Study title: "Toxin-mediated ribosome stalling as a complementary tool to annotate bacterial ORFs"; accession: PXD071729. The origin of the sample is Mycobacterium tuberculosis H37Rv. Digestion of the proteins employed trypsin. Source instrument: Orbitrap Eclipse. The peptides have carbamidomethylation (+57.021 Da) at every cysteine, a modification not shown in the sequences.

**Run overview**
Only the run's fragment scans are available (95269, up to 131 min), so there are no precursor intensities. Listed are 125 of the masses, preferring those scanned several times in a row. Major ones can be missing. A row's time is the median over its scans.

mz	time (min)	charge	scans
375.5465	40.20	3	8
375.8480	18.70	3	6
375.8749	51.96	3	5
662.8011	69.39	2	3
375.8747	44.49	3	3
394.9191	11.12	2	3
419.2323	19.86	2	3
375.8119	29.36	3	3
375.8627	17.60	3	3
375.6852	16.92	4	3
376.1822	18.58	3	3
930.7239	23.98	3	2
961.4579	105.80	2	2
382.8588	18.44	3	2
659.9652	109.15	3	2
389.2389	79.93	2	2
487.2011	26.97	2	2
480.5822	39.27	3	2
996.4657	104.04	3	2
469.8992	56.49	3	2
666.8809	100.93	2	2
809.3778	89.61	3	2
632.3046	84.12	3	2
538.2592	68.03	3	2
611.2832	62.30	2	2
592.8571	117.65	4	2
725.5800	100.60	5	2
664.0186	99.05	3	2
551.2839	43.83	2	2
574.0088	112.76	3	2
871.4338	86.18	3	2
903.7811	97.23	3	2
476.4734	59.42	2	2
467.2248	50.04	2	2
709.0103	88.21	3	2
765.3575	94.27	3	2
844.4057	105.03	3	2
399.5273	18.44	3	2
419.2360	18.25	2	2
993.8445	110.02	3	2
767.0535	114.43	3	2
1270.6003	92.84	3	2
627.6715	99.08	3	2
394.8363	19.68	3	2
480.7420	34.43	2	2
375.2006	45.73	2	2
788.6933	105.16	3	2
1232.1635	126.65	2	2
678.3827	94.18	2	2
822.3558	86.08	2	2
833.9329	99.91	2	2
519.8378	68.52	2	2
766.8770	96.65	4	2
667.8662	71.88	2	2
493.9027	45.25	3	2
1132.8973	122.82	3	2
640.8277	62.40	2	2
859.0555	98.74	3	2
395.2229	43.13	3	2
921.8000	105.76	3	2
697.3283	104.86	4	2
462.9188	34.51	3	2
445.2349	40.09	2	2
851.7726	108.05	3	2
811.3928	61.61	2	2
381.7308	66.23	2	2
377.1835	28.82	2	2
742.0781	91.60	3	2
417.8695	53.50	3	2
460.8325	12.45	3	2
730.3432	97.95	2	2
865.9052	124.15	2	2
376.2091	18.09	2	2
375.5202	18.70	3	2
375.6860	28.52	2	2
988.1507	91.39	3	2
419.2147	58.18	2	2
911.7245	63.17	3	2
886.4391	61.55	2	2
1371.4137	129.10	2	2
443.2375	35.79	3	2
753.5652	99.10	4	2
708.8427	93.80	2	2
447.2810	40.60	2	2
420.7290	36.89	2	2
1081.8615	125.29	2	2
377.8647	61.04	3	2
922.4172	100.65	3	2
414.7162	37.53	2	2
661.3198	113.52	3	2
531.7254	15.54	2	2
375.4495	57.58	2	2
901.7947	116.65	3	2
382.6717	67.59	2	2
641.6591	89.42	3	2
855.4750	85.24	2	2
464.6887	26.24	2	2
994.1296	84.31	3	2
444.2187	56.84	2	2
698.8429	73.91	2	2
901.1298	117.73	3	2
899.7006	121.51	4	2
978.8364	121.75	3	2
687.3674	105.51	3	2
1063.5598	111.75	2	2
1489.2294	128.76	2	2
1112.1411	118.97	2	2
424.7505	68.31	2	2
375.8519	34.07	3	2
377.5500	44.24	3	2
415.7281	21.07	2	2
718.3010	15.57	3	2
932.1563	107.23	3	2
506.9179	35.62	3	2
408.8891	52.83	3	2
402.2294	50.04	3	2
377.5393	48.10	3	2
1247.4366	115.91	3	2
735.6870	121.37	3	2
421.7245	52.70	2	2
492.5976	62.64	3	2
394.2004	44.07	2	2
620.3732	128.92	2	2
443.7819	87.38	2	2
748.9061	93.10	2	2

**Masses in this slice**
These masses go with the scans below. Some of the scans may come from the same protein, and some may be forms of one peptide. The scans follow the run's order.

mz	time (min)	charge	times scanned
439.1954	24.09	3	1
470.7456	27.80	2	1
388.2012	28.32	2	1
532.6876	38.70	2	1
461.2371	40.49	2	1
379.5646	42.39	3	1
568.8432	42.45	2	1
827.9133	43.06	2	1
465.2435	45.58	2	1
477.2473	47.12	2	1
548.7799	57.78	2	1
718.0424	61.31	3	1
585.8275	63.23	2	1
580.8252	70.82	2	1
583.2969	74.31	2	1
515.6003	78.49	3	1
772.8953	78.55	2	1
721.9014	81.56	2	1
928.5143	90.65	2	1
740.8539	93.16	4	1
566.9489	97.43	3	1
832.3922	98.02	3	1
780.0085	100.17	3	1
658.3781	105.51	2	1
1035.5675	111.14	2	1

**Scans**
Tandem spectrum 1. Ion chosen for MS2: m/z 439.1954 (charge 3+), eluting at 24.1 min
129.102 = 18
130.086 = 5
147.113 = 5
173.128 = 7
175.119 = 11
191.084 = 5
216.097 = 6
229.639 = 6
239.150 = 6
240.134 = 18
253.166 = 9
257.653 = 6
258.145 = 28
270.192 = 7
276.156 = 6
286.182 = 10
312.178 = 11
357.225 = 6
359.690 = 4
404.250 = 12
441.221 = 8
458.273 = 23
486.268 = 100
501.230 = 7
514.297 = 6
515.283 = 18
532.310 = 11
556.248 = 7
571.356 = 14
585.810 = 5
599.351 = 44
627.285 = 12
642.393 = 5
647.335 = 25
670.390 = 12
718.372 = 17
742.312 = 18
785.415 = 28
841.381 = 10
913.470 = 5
Best candidate: MSQQVDADEHR, probability 0.90
From: ESX-1 secretion-associated protein EspD (espD, P9WJD5)
Peak identities:
175.119 → y(1)
191.084 → a(2)
312.178 → y(2)
441.221 → y(3)
556.248 → y(4)
627.285 → y(5)
742.312 → y(6)
841.381 → y(7)
Apparently also in the isolation window: LRSELADQKEK, charge 3, m/z 439.58; its peaks: y(1) 147.113, b(2) 270.192, y(2) 276.156, b(3) 357.225, y(3) 404.250, b(4) 486.268, y(4) 532.310, b(5) 599.351, y(5) 647.335, b(6) 670.390, y(6) 718.372, b(7) 785.415, b(8) 913.470

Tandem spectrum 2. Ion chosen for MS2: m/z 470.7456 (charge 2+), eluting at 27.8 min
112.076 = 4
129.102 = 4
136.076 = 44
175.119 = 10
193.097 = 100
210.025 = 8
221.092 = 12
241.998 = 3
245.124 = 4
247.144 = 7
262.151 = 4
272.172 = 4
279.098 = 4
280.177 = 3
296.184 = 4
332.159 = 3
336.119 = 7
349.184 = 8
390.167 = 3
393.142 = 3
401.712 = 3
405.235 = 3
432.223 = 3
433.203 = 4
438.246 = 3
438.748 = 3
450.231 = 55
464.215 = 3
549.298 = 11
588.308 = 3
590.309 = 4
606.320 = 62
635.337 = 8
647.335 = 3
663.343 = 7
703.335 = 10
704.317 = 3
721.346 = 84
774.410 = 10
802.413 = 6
Best candidate: unidentified
Seems to contain ions of: GYDGVTSSR, charge 2, m/z 471.22; its peaks: y(1) 175.119, b(2) 221.092, y(2) 262.151, b(3) 336.119, y(3) 349.184, b(4) 393.142, y(4) 450.231, y(5) 549.298, y(6) 606.320, y(7) 721.346

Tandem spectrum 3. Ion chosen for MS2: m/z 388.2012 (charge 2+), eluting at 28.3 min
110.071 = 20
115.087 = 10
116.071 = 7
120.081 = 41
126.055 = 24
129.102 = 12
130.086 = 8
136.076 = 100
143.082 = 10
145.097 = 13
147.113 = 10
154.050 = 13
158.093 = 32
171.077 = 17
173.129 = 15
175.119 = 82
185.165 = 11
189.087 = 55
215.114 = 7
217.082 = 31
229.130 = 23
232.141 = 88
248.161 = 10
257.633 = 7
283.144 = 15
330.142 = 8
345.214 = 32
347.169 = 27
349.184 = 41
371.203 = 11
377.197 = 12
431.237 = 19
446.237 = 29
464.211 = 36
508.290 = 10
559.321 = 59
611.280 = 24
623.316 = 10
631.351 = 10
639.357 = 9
Best candidate: SELVDGR, probability 0.95
From: Bifunctional oligoribonuclease and PAP phosphatase NrnA (nrnA, P71615)
Peak identities:
158.093 → y(1)-NH3
175.119 → y(1)
189.087 → a(2)
215.114 → y(2)-NH3
217.082 → b(2)
232.141 → y(2)
330.142 → y(3)-NH3
347.169 → y(3)
446.237 → y(4)
559.321 → y(5)

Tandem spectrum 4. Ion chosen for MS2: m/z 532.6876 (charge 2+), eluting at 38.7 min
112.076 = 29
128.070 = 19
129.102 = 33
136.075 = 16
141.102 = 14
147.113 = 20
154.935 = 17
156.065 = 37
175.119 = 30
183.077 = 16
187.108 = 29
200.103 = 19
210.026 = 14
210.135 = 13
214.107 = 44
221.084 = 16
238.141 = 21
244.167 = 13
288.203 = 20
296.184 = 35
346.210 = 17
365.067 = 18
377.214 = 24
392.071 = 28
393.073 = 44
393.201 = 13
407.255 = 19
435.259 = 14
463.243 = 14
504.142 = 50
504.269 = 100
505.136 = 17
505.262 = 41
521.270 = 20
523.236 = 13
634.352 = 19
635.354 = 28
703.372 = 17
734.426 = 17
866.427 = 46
Best candidate: not identified

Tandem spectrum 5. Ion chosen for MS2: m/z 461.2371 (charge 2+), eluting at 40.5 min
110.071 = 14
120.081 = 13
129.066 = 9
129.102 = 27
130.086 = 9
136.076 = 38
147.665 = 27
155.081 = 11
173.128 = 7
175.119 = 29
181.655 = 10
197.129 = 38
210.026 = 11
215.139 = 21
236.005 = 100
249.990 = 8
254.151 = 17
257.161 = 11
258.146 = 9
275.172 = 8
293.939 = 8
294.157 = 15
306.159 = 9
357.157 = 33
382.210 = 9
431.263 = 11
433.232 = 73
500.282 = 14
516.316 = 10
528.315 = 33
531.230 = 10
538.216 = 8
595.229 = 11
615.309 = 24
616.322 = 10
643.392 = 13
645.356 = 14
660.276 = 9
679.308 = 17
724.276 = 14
Best candidate: unidentified

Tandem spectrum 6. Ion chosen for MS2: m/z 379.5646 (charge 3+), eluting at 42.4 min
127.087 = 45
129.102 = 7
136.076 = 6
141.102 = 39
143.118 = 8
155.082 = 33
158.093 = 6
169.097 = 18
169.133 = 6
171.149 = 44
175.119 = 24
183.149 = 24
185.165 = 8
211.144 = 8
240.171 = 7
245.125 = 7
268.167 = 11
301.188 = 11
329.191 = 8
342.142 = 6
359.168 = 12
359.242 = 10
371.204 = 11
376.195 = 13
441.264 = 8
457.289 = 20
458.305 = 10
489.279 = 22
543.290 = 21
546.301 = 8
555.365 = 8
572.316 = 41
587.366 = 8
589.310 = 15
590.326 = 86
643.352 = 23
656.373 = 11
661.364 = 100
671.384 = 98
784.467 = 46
Best candidate: VVGPIVDRPGK, probability 0.99
From: Phosphoserine phosphatase SerB2 (serB2, O53289)
Peak identities:
129.102 → y(1)-H2O
171.149 → a(2)
268.167 → int. GPI
301.188 → y(3)
371.204 → int. VDR
441.264 → y(8)^2
457.289 → y(4)
572.316 → y(5)
671.384 → y(6)
784.467 → y(7)

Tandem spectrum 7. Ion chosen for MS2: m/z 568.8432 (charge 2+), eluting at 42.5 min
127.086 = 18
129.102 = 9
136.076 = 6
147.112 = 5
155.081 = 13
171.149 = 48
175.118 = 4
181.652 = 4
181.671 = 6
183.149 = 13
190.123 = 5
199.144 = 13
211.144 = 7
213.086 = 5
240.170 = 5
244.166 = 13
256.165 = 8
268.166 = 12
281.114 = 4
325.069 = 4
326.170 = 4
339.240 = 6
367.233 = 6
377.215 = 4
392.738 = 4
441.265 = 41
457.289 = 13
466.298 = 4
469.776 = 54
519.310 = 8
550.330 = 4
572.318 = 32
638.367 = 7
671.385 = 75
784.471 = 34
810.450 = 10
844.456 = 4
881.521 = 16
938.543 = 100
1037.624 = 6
Same neutral mass as scan 6, in a different charge state and at about the same time. Shared peaks include that scan's y(4), y(5), y(6), y(7) and y(8)^2.
Best candidate: VVGPIVDRPGK, probability 0.99
From: Phosphoserine phosphatase SerB2 (serB2, O53289)
Peak identities:
127.086 → int. GP-CO
129.102 → y(1)-H2O
147.112 → y(1)
155.081 → int. GP
171.149 → a(2)
183.149 → int. PI-CO
199.144 → b(2)
211.144 → int. PI
256.165 → b(3)
268.166 → int. GPI
367.233 → int. VGPI
392.738 → y(7)^2
441.265 → y(8)^2
457.289 → y(4)
469.776 → y(9)^2
519.310 → y(10)^2
572.318 → y(5)
671.385 → y(6)
784.471 → y(7)
881.521 → y(8)
938.543 → y(9)

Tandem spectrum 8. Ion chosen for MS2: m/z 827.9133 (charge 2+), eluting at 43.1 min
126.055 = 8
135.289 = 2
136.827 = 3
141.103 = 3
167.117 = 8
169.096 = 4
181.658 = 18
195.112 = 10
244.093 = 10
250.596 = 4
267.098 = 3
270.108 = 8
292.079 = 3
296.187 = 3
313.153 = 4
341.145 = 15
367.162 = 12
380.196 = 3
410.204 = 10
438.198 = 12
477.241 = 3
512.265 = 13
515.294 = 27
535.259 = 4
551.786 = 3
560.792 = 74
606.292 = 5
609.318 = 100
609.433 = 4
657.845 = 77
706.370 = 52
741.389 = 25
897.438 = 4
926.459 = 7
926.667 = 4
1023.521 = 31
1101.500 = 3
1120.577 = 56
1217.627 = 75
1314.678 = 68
Best candidate: GDAPPPPPGQPEPGVSR, probability 0.99
From: Transcription termination/antitermination protein NusA (nusA, P9WIV3)
Peak identities:
141.103 → int. AP-CO
167.117 → int. PP-CO
169.096 → int. AP
195.112 → int. PP
244.093 → b(3)
313.153 → a(4)
341.145 → b(4)
380.196 → int. PPGQ
410.204 → a(5)
438.198 → b(5)
512.265 → y(10)^2
515.294 → y(5)
551.786 → y(11)-H2O^2
560.792 → y(11)^2
606.292 → int. PPGQPE
609.318 → y(12)^2
657.845 → y(13)^2
706.370 → y(14)^2
741.389 → y(7)
1023.521 → y(10)
1120.577 → y(11)
1217.627 → y(12)
1314.678 → y(13)

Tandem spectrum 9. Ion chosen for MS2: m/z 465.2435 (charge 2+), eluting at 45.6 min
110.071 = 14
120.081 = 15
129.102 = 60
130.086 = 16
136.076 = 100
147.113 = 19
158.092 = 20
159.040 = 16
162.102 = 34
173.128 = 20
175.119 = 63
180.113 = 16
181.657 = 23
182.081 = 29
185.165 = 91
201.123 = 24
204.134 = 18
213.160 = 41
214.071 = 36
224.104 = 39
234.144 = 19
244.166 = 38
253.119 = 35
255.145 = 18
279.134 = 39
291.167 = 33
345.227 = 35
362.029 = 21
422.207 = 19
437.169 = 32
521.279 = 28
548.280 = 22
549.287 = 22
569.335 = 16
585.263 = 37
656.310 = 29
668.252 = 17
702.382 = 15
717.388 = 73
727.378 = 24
Best candidate: no confident match

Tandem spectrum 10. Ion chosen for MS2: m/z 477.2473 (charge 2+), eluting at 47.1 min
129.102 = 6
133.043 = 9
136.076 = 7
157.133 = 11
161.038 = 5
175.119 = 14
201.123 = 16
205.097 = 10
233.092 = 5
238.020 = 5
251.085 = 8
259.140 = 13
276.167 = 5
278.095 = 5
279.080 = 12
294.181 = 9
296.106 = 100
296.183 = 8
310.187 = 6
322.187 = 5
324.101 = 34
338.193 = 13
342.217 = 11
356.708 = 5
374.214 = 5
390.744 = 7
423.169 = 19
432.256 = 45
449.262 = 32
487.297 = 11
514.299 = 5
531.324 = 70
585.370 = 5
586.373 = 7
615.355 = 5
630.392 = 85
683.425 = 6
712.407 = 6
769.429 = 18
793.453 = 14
Best candidate: CYVVGVTR, probability 0.99
From: Transcription termination/antitermination protein NusA (nusA, P9WIV3)
Peak identities:
133.043 → a(1)
136.076 → imm. Y
175.119 → y(1)
201.123 → int. VT
259.140 → y(2)-NH3
276.167 → y(2)
296.106 → a(2)
324.101 → b(2)
423.169 → b(3)
432.256 → y(4)
514.299 → y(5)-NH3
531.324 → y(5)
630.392 → y(6)
793.453 → y(7)
Apparently also in the isolation window: ALGPQLAQR, charge 2, m/z 477.28; its peaks: y(3) 374.214, y(4) 487.297, y(5) 615.355, y(6) 712.407, y(7) 769.429

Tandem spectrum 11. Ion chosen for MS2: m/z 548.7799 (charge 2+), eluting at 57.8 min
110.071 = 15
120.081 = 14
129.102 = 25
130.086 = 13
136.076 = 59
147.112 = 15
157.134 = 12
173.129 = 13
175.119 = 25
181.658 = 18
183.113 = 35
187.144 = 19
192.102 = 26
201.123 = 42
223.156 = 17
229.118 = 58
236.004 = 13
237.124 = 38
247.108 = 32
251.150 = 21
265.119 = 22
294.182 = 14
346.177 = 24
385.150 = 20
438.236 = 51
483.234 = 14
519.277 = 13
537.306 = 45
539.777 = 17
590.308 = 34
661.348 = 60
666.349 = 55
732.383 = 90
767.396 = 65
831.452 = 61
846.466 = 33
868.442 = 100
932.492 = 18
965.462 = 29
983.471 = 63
Best candidate: LDTTEVGSFK, probability 0.99
From: Phospholipid/glycerol acyltransferase domain-containing protein (plsC, I6YDI9)
Peak identities:
120.081 → imm. F
129.102 → y(1)-H2O
130.086 → y(1)-NH3
147.112 → y(1)
201.123 → a(2)
229.118 → b(2)
294.182 → y(2)
438.236 → y(4)
483.234 → y(9)-H2O^2
537.306 → y(5)
539.777 → precursor-H2O^2
666.349 → y(6)
767.396 → y(7)
868.442 → y(8)
965.462 → y(9)-H2O
983.471 → y(9)
Apparently also in the isolation window: YTVAAACALR, charge 2, m/z 548.28; its peaks: y(1) 175.119, b(2) 265.119, y(5) 590.308, y(6) 661.348, y(7) 732.383, y(8) 831.452

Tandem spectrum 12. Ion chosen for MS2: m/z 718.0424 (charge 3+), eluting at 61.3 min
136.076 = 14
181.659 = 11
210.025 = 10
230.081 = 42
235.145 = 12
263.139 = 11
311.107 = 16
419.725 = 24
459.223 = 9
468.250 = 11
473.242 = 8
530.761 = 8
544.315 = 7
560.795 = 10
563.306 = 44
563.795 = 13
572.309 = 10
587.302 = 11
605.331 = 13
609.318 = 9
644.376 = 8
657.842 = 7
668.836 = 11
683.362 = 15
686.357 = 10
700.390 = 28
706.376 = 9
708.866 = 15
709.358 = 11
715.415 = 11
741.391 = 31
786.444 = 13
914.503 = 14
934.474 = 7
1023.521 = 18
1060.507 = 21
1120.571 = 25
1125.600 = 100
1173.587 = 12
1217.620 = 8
Against scan 8, the neutral mass is about 497.29 Da heavier. The peaks in common include that scan's y(10), y(11), y(11)^2, y(12), y(12)^2 and y(13)^2. Moved by the same mass: that scan's b(3) to 741.391 (b(7) here).
Best candidate: IDIRGDAPPPPPGQPEPGVSR, probability 0.90
From: Transcription termination/antitermination protein NusA (nusA, P9WIV3)
Peak identities:
419.725 → b(8)^2
468.250 → b(9)^2
560.795 → y(11)^2
609.318 → y(12)^2
657.842 → y(13)^2
706.376 → b(14)^2
741.391 → b(7)
1023.521 → y(10)
1120.571 → y(11)
1217.620 → y(12)

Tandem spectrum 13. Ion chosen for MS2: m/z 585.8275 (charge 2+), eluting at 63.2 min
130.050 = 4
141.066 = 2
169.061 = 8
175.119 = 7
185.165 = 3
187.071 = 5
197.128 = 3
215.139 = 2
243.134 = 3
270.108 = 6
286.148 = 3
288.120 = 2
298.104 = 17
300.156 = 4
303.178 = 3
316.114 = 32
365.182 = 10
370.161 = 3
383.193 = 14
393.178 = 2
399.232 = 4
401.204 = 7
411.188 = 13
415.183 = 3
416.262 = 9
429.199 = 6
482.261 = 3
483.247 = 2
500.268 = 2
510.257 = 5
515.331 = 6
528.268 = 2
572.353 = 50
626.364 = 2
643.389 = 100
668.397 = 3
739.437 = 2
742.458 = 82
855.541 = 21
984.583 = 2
Best candidate: EGEIVAGVIQR, probability 0.99
From: Transcription termination/antitermination protein NusA (nusA, P9WIV3)
Peak identities:
169.061 → b(2)-H2O
175.119 → y(1)
187.071 → b(2)
215.139 → int. EI-CO
243.134 → int. EI
286.148 → y(2)-NH3
288.120 → a(3)
298.104 → b(3)-H2O
300.156 → int. GEI
303.178 → y(2)
316.114 → b(3)
399.232 → y(3)-NH3
401.204 → a(4)
411.188 → b(4)-H2O
416.262 → y(3)
429.199 → b(4)
510.257 → b(5)-H2O
515.331 → y(4)
528.268 → b(5)
572.353 → y(5)
626.364 → y(6)-NH3
643.389 → y(6)
742.458 → y(7)
855.541 → y(8)
984.583 → y(9)

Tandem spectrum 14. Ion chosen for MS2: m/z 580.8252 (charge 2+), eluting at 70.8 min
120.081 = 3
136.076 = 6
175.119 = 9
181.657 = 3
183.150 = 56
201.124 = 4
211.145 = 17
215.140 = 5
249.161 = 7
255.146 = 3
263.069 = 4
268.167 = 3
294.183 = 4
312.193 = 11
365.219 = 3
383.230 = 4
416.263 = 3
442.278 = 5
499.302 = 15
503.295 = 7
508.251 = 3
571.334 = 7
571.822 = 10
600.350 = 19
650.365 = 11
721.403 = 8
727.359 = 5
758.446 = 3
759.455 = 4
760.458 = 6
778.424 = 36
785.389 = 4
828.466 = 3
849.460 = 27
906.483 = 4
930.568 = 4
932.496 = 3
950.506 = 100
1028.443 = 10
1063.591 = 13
Best candidate: PITAGAFSAVAR, probability 0.99
From: Phosphoserine phosphatase SerB2 (serB2, O53289)
Peak identities:
120.081 → imm. F
175.119 → y(1)
183.150 → a(2)
211.145 → b(2)
215.140 → int. IT
294.183 → b(3)-H2O
312.193 → b(3)
365.219 → b(4)-H2O
383.230 → b(4)
416.263 → y(4)
503.295 → y(5)
571.822 → precursor-H2O^2
650.365 → y(6)
721.403 → y(7)
778.424 → y(8)
849.460 → y(9)
932.496 → y(10)-H2O
950.506 → y(10)
1063.591 → y(11)

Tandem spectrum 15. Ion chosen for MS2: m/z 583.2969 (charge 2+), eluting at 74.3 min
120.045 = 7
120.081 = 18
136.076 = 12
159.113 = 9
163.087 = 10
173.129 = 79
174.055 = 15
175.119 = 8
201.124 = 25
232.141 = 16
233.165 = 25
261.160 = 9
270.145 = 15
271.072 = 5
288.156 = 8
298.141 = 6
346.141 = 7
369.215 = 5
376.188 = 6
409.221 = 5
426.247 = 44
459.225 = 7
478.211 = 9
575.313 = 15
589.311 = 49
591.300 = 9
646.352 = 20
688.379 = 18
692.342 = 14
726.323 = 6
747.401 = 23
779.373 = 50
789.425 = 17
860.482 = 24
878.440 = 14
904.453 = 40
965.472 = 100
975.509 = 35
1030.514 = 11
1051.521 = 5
Best candidate: TVSVSTLMDGR, probability 0.99
From: ESX-1 secretion-associated protein EspD (espD, P9WJD5)
Peak identities:
173.129 → a(2)
175.119 → y(1)
201.124 → b(2)
232.141 → y(2)
270.145 → b(3)-H2O
288.156 → b(3)
369.215 → b(4)-H2O
478.211 → y(4)
692.342 → y(6)
779.373 → y(7)
878.440 → y(8)
965.472 → y(9)
Apparently also in the isolation window: LFDTVYPPGR, charge 2, m/z 582.81; its peaks: b(2) 261.160, b(3) 376.188, y(4) 426.247, y(5) 589.311, y(6) 688.379, y(7) 789.425, y(8) 904.453, y(9) 1051.521

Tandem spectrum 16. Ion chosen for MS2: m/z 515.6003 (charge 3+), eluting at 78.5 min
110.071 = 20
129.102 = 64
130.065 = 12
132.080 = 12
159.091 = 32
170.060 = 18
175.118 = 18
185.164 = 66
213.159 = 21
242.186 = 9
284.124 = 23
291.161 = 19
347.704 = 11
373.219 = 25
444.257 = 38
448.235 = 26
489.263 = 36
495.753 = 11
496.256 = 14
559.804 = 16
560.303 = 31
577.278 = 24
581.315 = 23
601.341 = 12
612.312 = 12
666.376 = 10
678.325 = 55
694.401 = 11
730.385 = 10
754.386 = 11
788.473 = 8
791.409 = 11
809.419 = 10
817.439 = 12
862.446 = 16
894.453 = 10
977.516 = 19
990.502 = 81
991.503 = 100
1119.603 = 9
Best candidate: AGAQGQVAAITEAAMR, probability 0.90
From: Phosphoserine phosphatase SerB2 (serB2, O53289)
Peak identities:
175.118 → y(1)
448.235 → y(4)
577.278 → y(5)
612.312 → b(7)
678.325 → y(6)
754.386 → b(9)
791.409 → y(7)
862.446 → y(8)
Apparently also in the isolation window: WTNEHTAELPADLHAPTR, charge 4, m/z 515.51; its peaks: y(3) 373.219, y(4) 444.257, y(5) 581.315, y(6) 694.401, y(9) 977.516

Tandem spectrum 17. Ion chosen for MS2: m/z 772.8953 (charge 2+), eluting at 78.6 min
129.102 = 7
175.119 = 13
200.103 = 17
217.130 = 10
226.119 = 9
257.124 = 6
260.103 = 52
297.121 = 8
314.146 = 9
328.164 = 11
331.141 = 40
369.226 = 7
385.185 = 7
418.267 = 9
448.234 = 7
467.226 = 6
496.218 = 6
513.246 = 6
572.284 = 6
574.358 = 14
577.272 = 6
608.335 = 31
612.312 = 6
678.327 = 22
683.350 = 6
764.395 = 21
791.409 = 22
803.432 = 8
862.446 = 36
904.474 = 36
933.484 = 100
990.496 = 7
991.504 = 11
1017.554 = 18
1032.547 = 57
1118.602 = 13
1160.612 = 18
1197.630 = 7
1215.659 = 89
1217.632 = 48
Same neutral mass as scan 16, at another charge and at about the same time. The peaks in common include that scan's b(7), y(1), y(4), y(5), y(6), y(7) and y(8).
Best candidate: AGAQGQVAAITEAAMR, probability 0.99
From: Phosphoserine phosphatase SerB2 (serB2, O53289)
Peak identities:
175.119 → y(1)
200.103 → b(3)
257.124 → int. GAQ
314.146 → int. QGQ
328.164 → b(4)
385.185 → b(5)
448.234 → y(4)
496.218 → b(6)-NH3
513.246 → b(6)
577.272 → y(5)
612.312 → b(7)
678.327 → y(6)
683.350 → b(8)
764.395 → precursor-NH3^2
791.409 → y(7)
862.446 → y(8)
933.484 → y(9)
1032.547 → y(10)
1160.612 → y(11)
1217.632 → y(12)

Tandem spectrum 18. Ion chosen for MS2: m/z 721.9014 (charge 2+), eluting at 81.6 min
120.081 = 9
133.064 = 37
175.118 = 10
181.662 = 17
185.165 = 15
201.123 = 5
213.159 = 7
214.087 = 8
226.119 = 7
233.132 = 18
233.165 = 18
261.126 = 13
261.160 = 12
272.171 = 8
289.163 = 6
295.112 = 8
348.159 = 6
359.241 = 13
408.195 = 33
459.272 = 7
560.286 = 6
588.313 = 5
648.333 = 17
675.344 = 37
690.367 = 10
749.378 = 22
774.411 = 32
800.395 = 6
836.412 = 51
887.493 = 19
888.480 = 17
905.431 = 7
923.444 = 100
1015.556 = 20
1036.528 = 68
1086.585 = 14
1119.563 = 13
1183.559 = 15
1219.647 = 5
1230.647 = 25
Best candidate: VLGSAQLVSEAVGGR, probability 0.99
From: Bifunctional oligoribonuclease and PAP phosphatase NrnA (nrnA, P71615)
Peak identities:
175.118 → y(1)
185.165 → a(2)
213.159 → b(2)
289.163 → y(3)
459.272 → y(5)
588.313 → y(6)
675.344 → y(7)
774.411 → y(8)
887.493 → y(9)
1015.556 → y(10)
1086.585 → y(11)
1230.647 → y(13)
Apparently also in the isolation window: LFM[+15.9949]LSSTSSDALR, charge 2, m/z 722.36; its peaks: b(2) 261.160, y(3) 359.241, b(3) 408.195, y(6) 648.333, y(7) 749.378, y(8) 836.412, y(9) 923.444, y(10) 1036.528, y(11) 1183.559

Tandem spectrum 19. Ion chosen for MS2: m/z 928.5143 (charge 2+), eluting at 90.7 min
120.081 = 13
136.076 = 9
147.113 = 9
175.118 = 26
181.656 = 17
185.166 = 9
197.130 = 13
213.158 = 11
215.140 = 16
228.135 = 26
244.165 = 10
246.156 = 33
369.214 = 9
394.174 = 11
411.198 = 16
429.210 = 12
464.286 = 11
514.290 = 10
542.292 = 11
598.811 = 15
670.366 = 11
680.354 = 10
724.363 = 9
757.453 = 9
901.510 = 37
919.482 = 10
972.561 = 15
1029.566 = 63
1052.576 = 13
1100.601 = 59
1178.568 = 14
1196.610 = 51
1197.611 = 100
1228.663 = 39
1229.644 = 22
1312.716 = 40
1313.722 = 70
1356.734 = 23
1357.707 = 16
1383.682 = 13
Best candidate: LTLTAQQAGAGGVTLLDAR, probability 0.99
From: Putative thiosulfate sulfurtransferase SseB (sseB, P9WHF5)
Peak identities:
175.118 → y(1)
197.130 → b(2)-H2O
215.140 → b(2)
246.156 → y(2)
429.210 → int. TAQQ
542.292 → y(12)-NH3^2
901.510 → y(9)
972.561 → y(10)
1029.566 → y(11)
1100.601 → y(12)
1228.663 → y(13)
1356.734 → y(14)

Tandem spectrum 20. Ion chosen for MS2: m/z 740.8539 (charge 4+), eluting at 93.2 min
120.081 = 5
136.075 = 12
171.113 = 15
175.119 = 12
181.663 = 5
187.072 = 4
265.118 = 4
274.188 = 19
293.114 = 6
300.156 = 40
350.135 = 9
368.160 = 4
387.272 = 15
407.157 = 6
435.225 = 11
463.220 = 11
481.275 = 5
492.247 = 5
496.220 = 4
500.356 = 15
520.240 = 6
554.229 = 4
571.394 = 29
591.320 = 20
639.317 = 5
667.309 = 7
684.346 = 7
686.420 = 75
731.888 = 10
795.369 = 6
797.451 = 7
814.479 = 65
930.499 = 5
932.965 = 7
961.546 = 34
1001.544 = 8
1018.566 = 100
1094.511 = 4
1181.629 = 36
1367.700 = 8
Best candidate: not identified

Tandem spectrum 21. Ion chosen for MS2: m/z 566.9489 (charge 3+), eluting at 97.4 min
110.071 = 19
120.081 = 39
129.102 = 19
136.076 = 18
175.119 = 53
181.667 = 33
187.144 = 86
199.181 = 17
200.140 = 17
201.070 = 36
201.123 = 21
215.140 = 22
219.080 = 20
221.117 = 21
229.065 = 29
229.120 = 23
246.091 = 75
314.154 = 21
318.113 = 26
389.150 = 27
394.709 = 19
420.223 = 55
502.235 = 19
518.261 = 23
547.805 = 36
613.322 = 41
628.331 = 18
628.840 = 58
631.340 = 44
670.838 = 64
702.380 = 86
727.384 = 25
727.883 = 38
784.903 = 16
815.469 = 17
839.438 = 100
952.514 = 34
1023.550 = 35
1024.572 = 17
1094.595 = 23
Best candidate: MNIDMAALHAIEVDR, probability 0.99
From: Transcription termination/antitermination protein NusA (nusA, P9WIV3)
Peak identities:
110.071 → imm. H
175.119 → y(1)
201.123 → int. ID-CO
229.065 → b(2)-NH3
229.120 → int. ID
246.091 → b(2)
318.113 → int. DMA
389.150 → int. DMAA
420.223 → y(7)^2
518.261 → y(4)
547.805 → y(10)^2
613.322 → y(11)^2
631.340 → y(5)
670.838 → y(12)^2
702.380 → y(6)
727.384 → y(13)^2
727.883 → y(13)^2 M+1
839.438 → y(7)
952.514 → y(8)
1023.550 → y(9)
1094.595 → y(10)

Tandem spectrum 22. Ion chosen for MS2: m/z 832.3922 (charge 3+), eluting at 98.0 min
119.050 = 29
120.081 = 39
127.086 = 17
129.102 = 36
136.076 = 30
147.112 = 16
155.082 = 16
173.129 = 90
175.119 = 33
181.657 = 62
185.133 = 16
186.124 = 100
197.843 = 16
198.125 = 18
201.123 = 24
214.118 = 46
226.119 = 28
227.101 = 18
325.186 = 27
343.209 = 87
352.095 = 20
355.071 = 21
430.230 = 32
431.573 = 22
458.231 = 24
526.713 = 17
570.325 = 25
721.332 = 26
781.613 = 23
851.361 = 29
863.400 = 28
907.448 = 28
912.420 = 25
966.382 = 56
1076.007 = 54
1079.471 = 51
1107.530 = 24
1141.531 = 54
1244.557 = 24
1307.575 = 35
Best candidate: NVMSELSGEKIDIIDYDDDPAR, probability 0.90
From: Transcription termination/antitermination protein NusA (nusA, P9WIV3)
Peak identities:
136.076 → imm. Y
173.129 → int. LS-CO
175.119 → y(1)
186.124 → a(2)
201.123 → int. LS
214.118 → b(2)
343.209 → y(3)
458.231 → y(4)
851.361 → y(7)
966.382 → y(8)
1076.007 → y(19)^2
1079.471 → y(9)
1141.531 → y(20)^2
1307.575 → y(11)

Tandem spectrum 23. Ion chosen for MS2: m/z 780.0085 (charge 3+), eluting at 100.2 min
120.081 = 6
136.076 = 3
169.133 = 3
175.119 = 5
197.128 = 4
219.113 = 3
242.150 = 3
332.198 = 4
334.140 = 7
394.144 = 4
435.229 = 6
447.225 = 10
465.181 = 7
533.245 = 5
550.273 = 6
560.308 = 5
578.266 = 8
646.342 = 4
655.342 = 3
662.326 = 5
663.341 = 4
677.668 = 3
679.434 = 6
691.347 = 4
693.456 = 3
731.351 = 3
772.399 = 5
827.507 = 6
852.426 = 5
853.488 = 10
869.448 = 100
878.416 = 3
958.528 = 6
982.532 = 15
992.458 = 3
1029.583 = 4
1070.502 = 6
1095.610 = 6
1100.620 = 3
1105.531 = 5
Best candidate: ETDEAGNLISEWDDTPEGFGR, probability 0.60 / another sequence or form, probability 0.40
From: Transcription termination/antitermination protein NusA (nusA, P9WIV3), if the peptide is right
Peak identities:
120.081 → imm. F
175.119 → y(1)
662.326 → y(6)
878.416 → y(8)
Apparently also in the isolation window: MDFALLPPEVNSAR, charge 2, m/z 780.40; its peaks: b(3) 394.144, b(4) 465.181, b(5) 578.266, b(6) 691.347, y(7) 772.399, y(8) 869.448, y(9) 982.532, y(10) 1095.610

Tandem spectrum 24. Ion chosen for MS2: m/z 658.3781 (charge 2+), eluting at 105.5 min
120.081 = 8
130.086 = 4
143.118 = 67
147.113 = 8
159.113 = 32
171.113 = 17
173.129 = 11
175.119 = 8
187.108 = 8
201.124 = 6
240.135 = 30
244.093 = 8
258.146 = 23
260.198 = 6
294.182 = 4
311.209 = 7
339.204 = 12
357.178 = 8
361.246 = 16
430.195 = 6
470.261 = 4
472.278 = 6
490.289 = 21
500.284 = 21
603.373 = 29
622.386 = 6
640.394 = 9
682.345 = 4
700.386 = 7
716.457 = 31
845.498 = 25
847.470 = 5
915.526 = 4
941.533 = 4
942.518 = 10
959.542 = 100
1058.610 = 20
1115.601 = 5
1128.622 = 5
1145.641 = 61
Best candidate: GISVNELLETIK, probability 0.99
From: Transcription termination/antitermination protein NusA (nusA, P9WIV3)
Peak identities:
130.086 → y(1)-NH3
143.118 → a(2)
147.113 → y(1)
159.113 → int. SV-CO
171.113 → b(2)
173.129 → int. IS-CO
187.108 → int. SV
201.124 → int. IS
240.135 → b(3)-H2O
244.093 → int. NE
258.146 → b(3)
260.198 → y(2)
339.204 → b(4)-H2O
357.178 → int. NEL
361.246 → y(3)
430.195 → int. SVNE
470.261 → int. NELL
472.278 → y(4)-H2O
490.289 → y(4)
603.373 → y(5)
716.457 → y(6)
845.498 → y(7)
941.533 → y(8)-H2O
942.518 → y(8)-NH3
959.542 → y(8)
1058.610 → y(9)
1128.622 → y(10)-NH3
1145.641 → y(10)

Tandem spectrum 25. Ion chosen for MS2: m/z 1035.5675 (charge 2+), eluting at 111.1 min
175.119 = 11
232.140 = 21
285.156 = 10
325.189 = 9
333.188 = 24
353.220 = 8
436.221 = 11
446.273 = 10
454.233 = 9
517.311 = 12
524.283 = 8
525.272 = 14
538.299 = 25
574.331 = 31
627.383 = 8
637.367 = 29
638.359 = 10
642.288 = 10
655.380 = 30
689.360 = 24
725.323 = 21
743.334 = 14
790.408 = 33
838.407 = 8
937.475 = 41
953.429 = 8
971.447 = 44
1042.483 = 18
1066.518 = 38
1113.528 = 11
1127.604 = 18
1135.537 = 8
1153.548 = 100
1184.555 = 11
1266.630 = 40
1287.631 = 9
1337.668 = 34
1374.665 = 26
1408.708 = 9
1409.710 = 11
Best candidate: LTLGVLVSCPLDVADGTALR, probability 0.90
From: Phosphoserine phosphatase SerB2 (serB2, O53289)
Peak identities:
175.119 → y(1)
517.311 → y(5)
1127.604 → y(11)
1287.631 → y(12)
1374.665 → y(13)
Apparently also in the isolation window: QGVSVALPSAGSGGGATIDAAALSEFTDQITGR, charge 3, m/z 1035.52; its peaks: y(2) 232.140, b(3) 285.156, y(3) 333.188, y(4) 446.273, y(5) 574.331, b(7) 655.380, y(6) 689.360, y(7) 790.408, y(8) 937.475, y(9) 1066.518, y(10) 1153.548, y(11) 1266.630, y(12) 1337.668, y(13) 1408.708

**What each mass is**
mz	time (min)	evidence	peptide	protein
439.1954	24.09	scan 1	MSQQVDADEHR	espD
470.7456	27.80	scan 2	unassigned	-
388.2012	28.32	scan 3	SELVDGR	nrnA
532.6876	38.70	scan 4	unassigned	-
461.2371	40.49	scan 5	unassigned	-
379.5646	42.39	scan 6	VVGPIVDRPGK	serB2
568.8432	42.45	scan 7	VVGPIVDRPGK	serB2
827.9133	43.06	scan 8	GDAPPPPPGQPEPGVSR	nusA
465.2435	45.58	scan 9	unassigned	-
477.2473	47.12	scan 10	CYVVGVTR	nusA
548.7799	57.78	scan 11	LDTTEVGSFK	plsC
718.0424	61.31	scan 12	IDIRGDAPPPPPGQPEPGVSR	nusA
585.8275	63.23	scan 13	EGEIVAGVIQR	nusA
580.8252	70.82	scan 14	PITAGAFSAVAR	serB2
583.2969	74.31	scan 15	TVSVSTLMDGR	espD
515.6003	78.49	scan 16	AGAQGQVAAITEAAMR	serB2
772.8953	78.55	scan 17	AGAQGQVAAITEAAMR	serB2
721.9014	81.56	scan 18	VLGSAQLVSEAVGGR	nrnA
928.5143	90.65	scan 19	LTLTAQQAGAGGVTLLDAR	sseB
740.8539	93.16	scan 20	unassigned	-
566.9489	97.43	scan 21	MNIDMAALHAIEVDR	nusA
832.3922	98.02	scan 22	NVMSELSGEKIDIIDYDDDPAR	nusA
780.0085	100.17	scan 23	ETDEAGNLISEWDDTPEGFGR (uncertain)	nusA, if the peptide is right
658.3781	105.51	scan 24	GISVNELLETIK	nusA
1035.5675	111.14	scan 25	LTLGVLVSCPLDVADGTALR	serB2

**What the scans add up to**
- Scans 1 and 15: 2 peptides of ESX-1 secretion-associated protein EspD (espD, P9WJD5). These scans cover residues 73-83 and 128-138 of its 184 residues.
- Scans 3 and 18: 2 peptides of Bifunctional oligoribonuclease and PAP phosphatase NrnA (nrnA, P71615). These scans cover residues 8-14 and 228-242 of its 336 residues.
- Scans 6, 7, 14, 16, 17 and 25: 4 peptides of Phosphoserine phosphatase SerB2 (serB2, O53289). These scans cover residues 46-65, 104-115, 203-218 and 308-318 of its 409 residues.
- Scans 8, 10, 12, 13, 21, 22 and 24: 7 peptides of Transcription termination/antitermination protein NusA (nusA, P9WIV3). These scans cover residues 1-27, 111-121, 165-172, 245-266 and 321-341 of its 347 residues. Scan 23 may belong here too.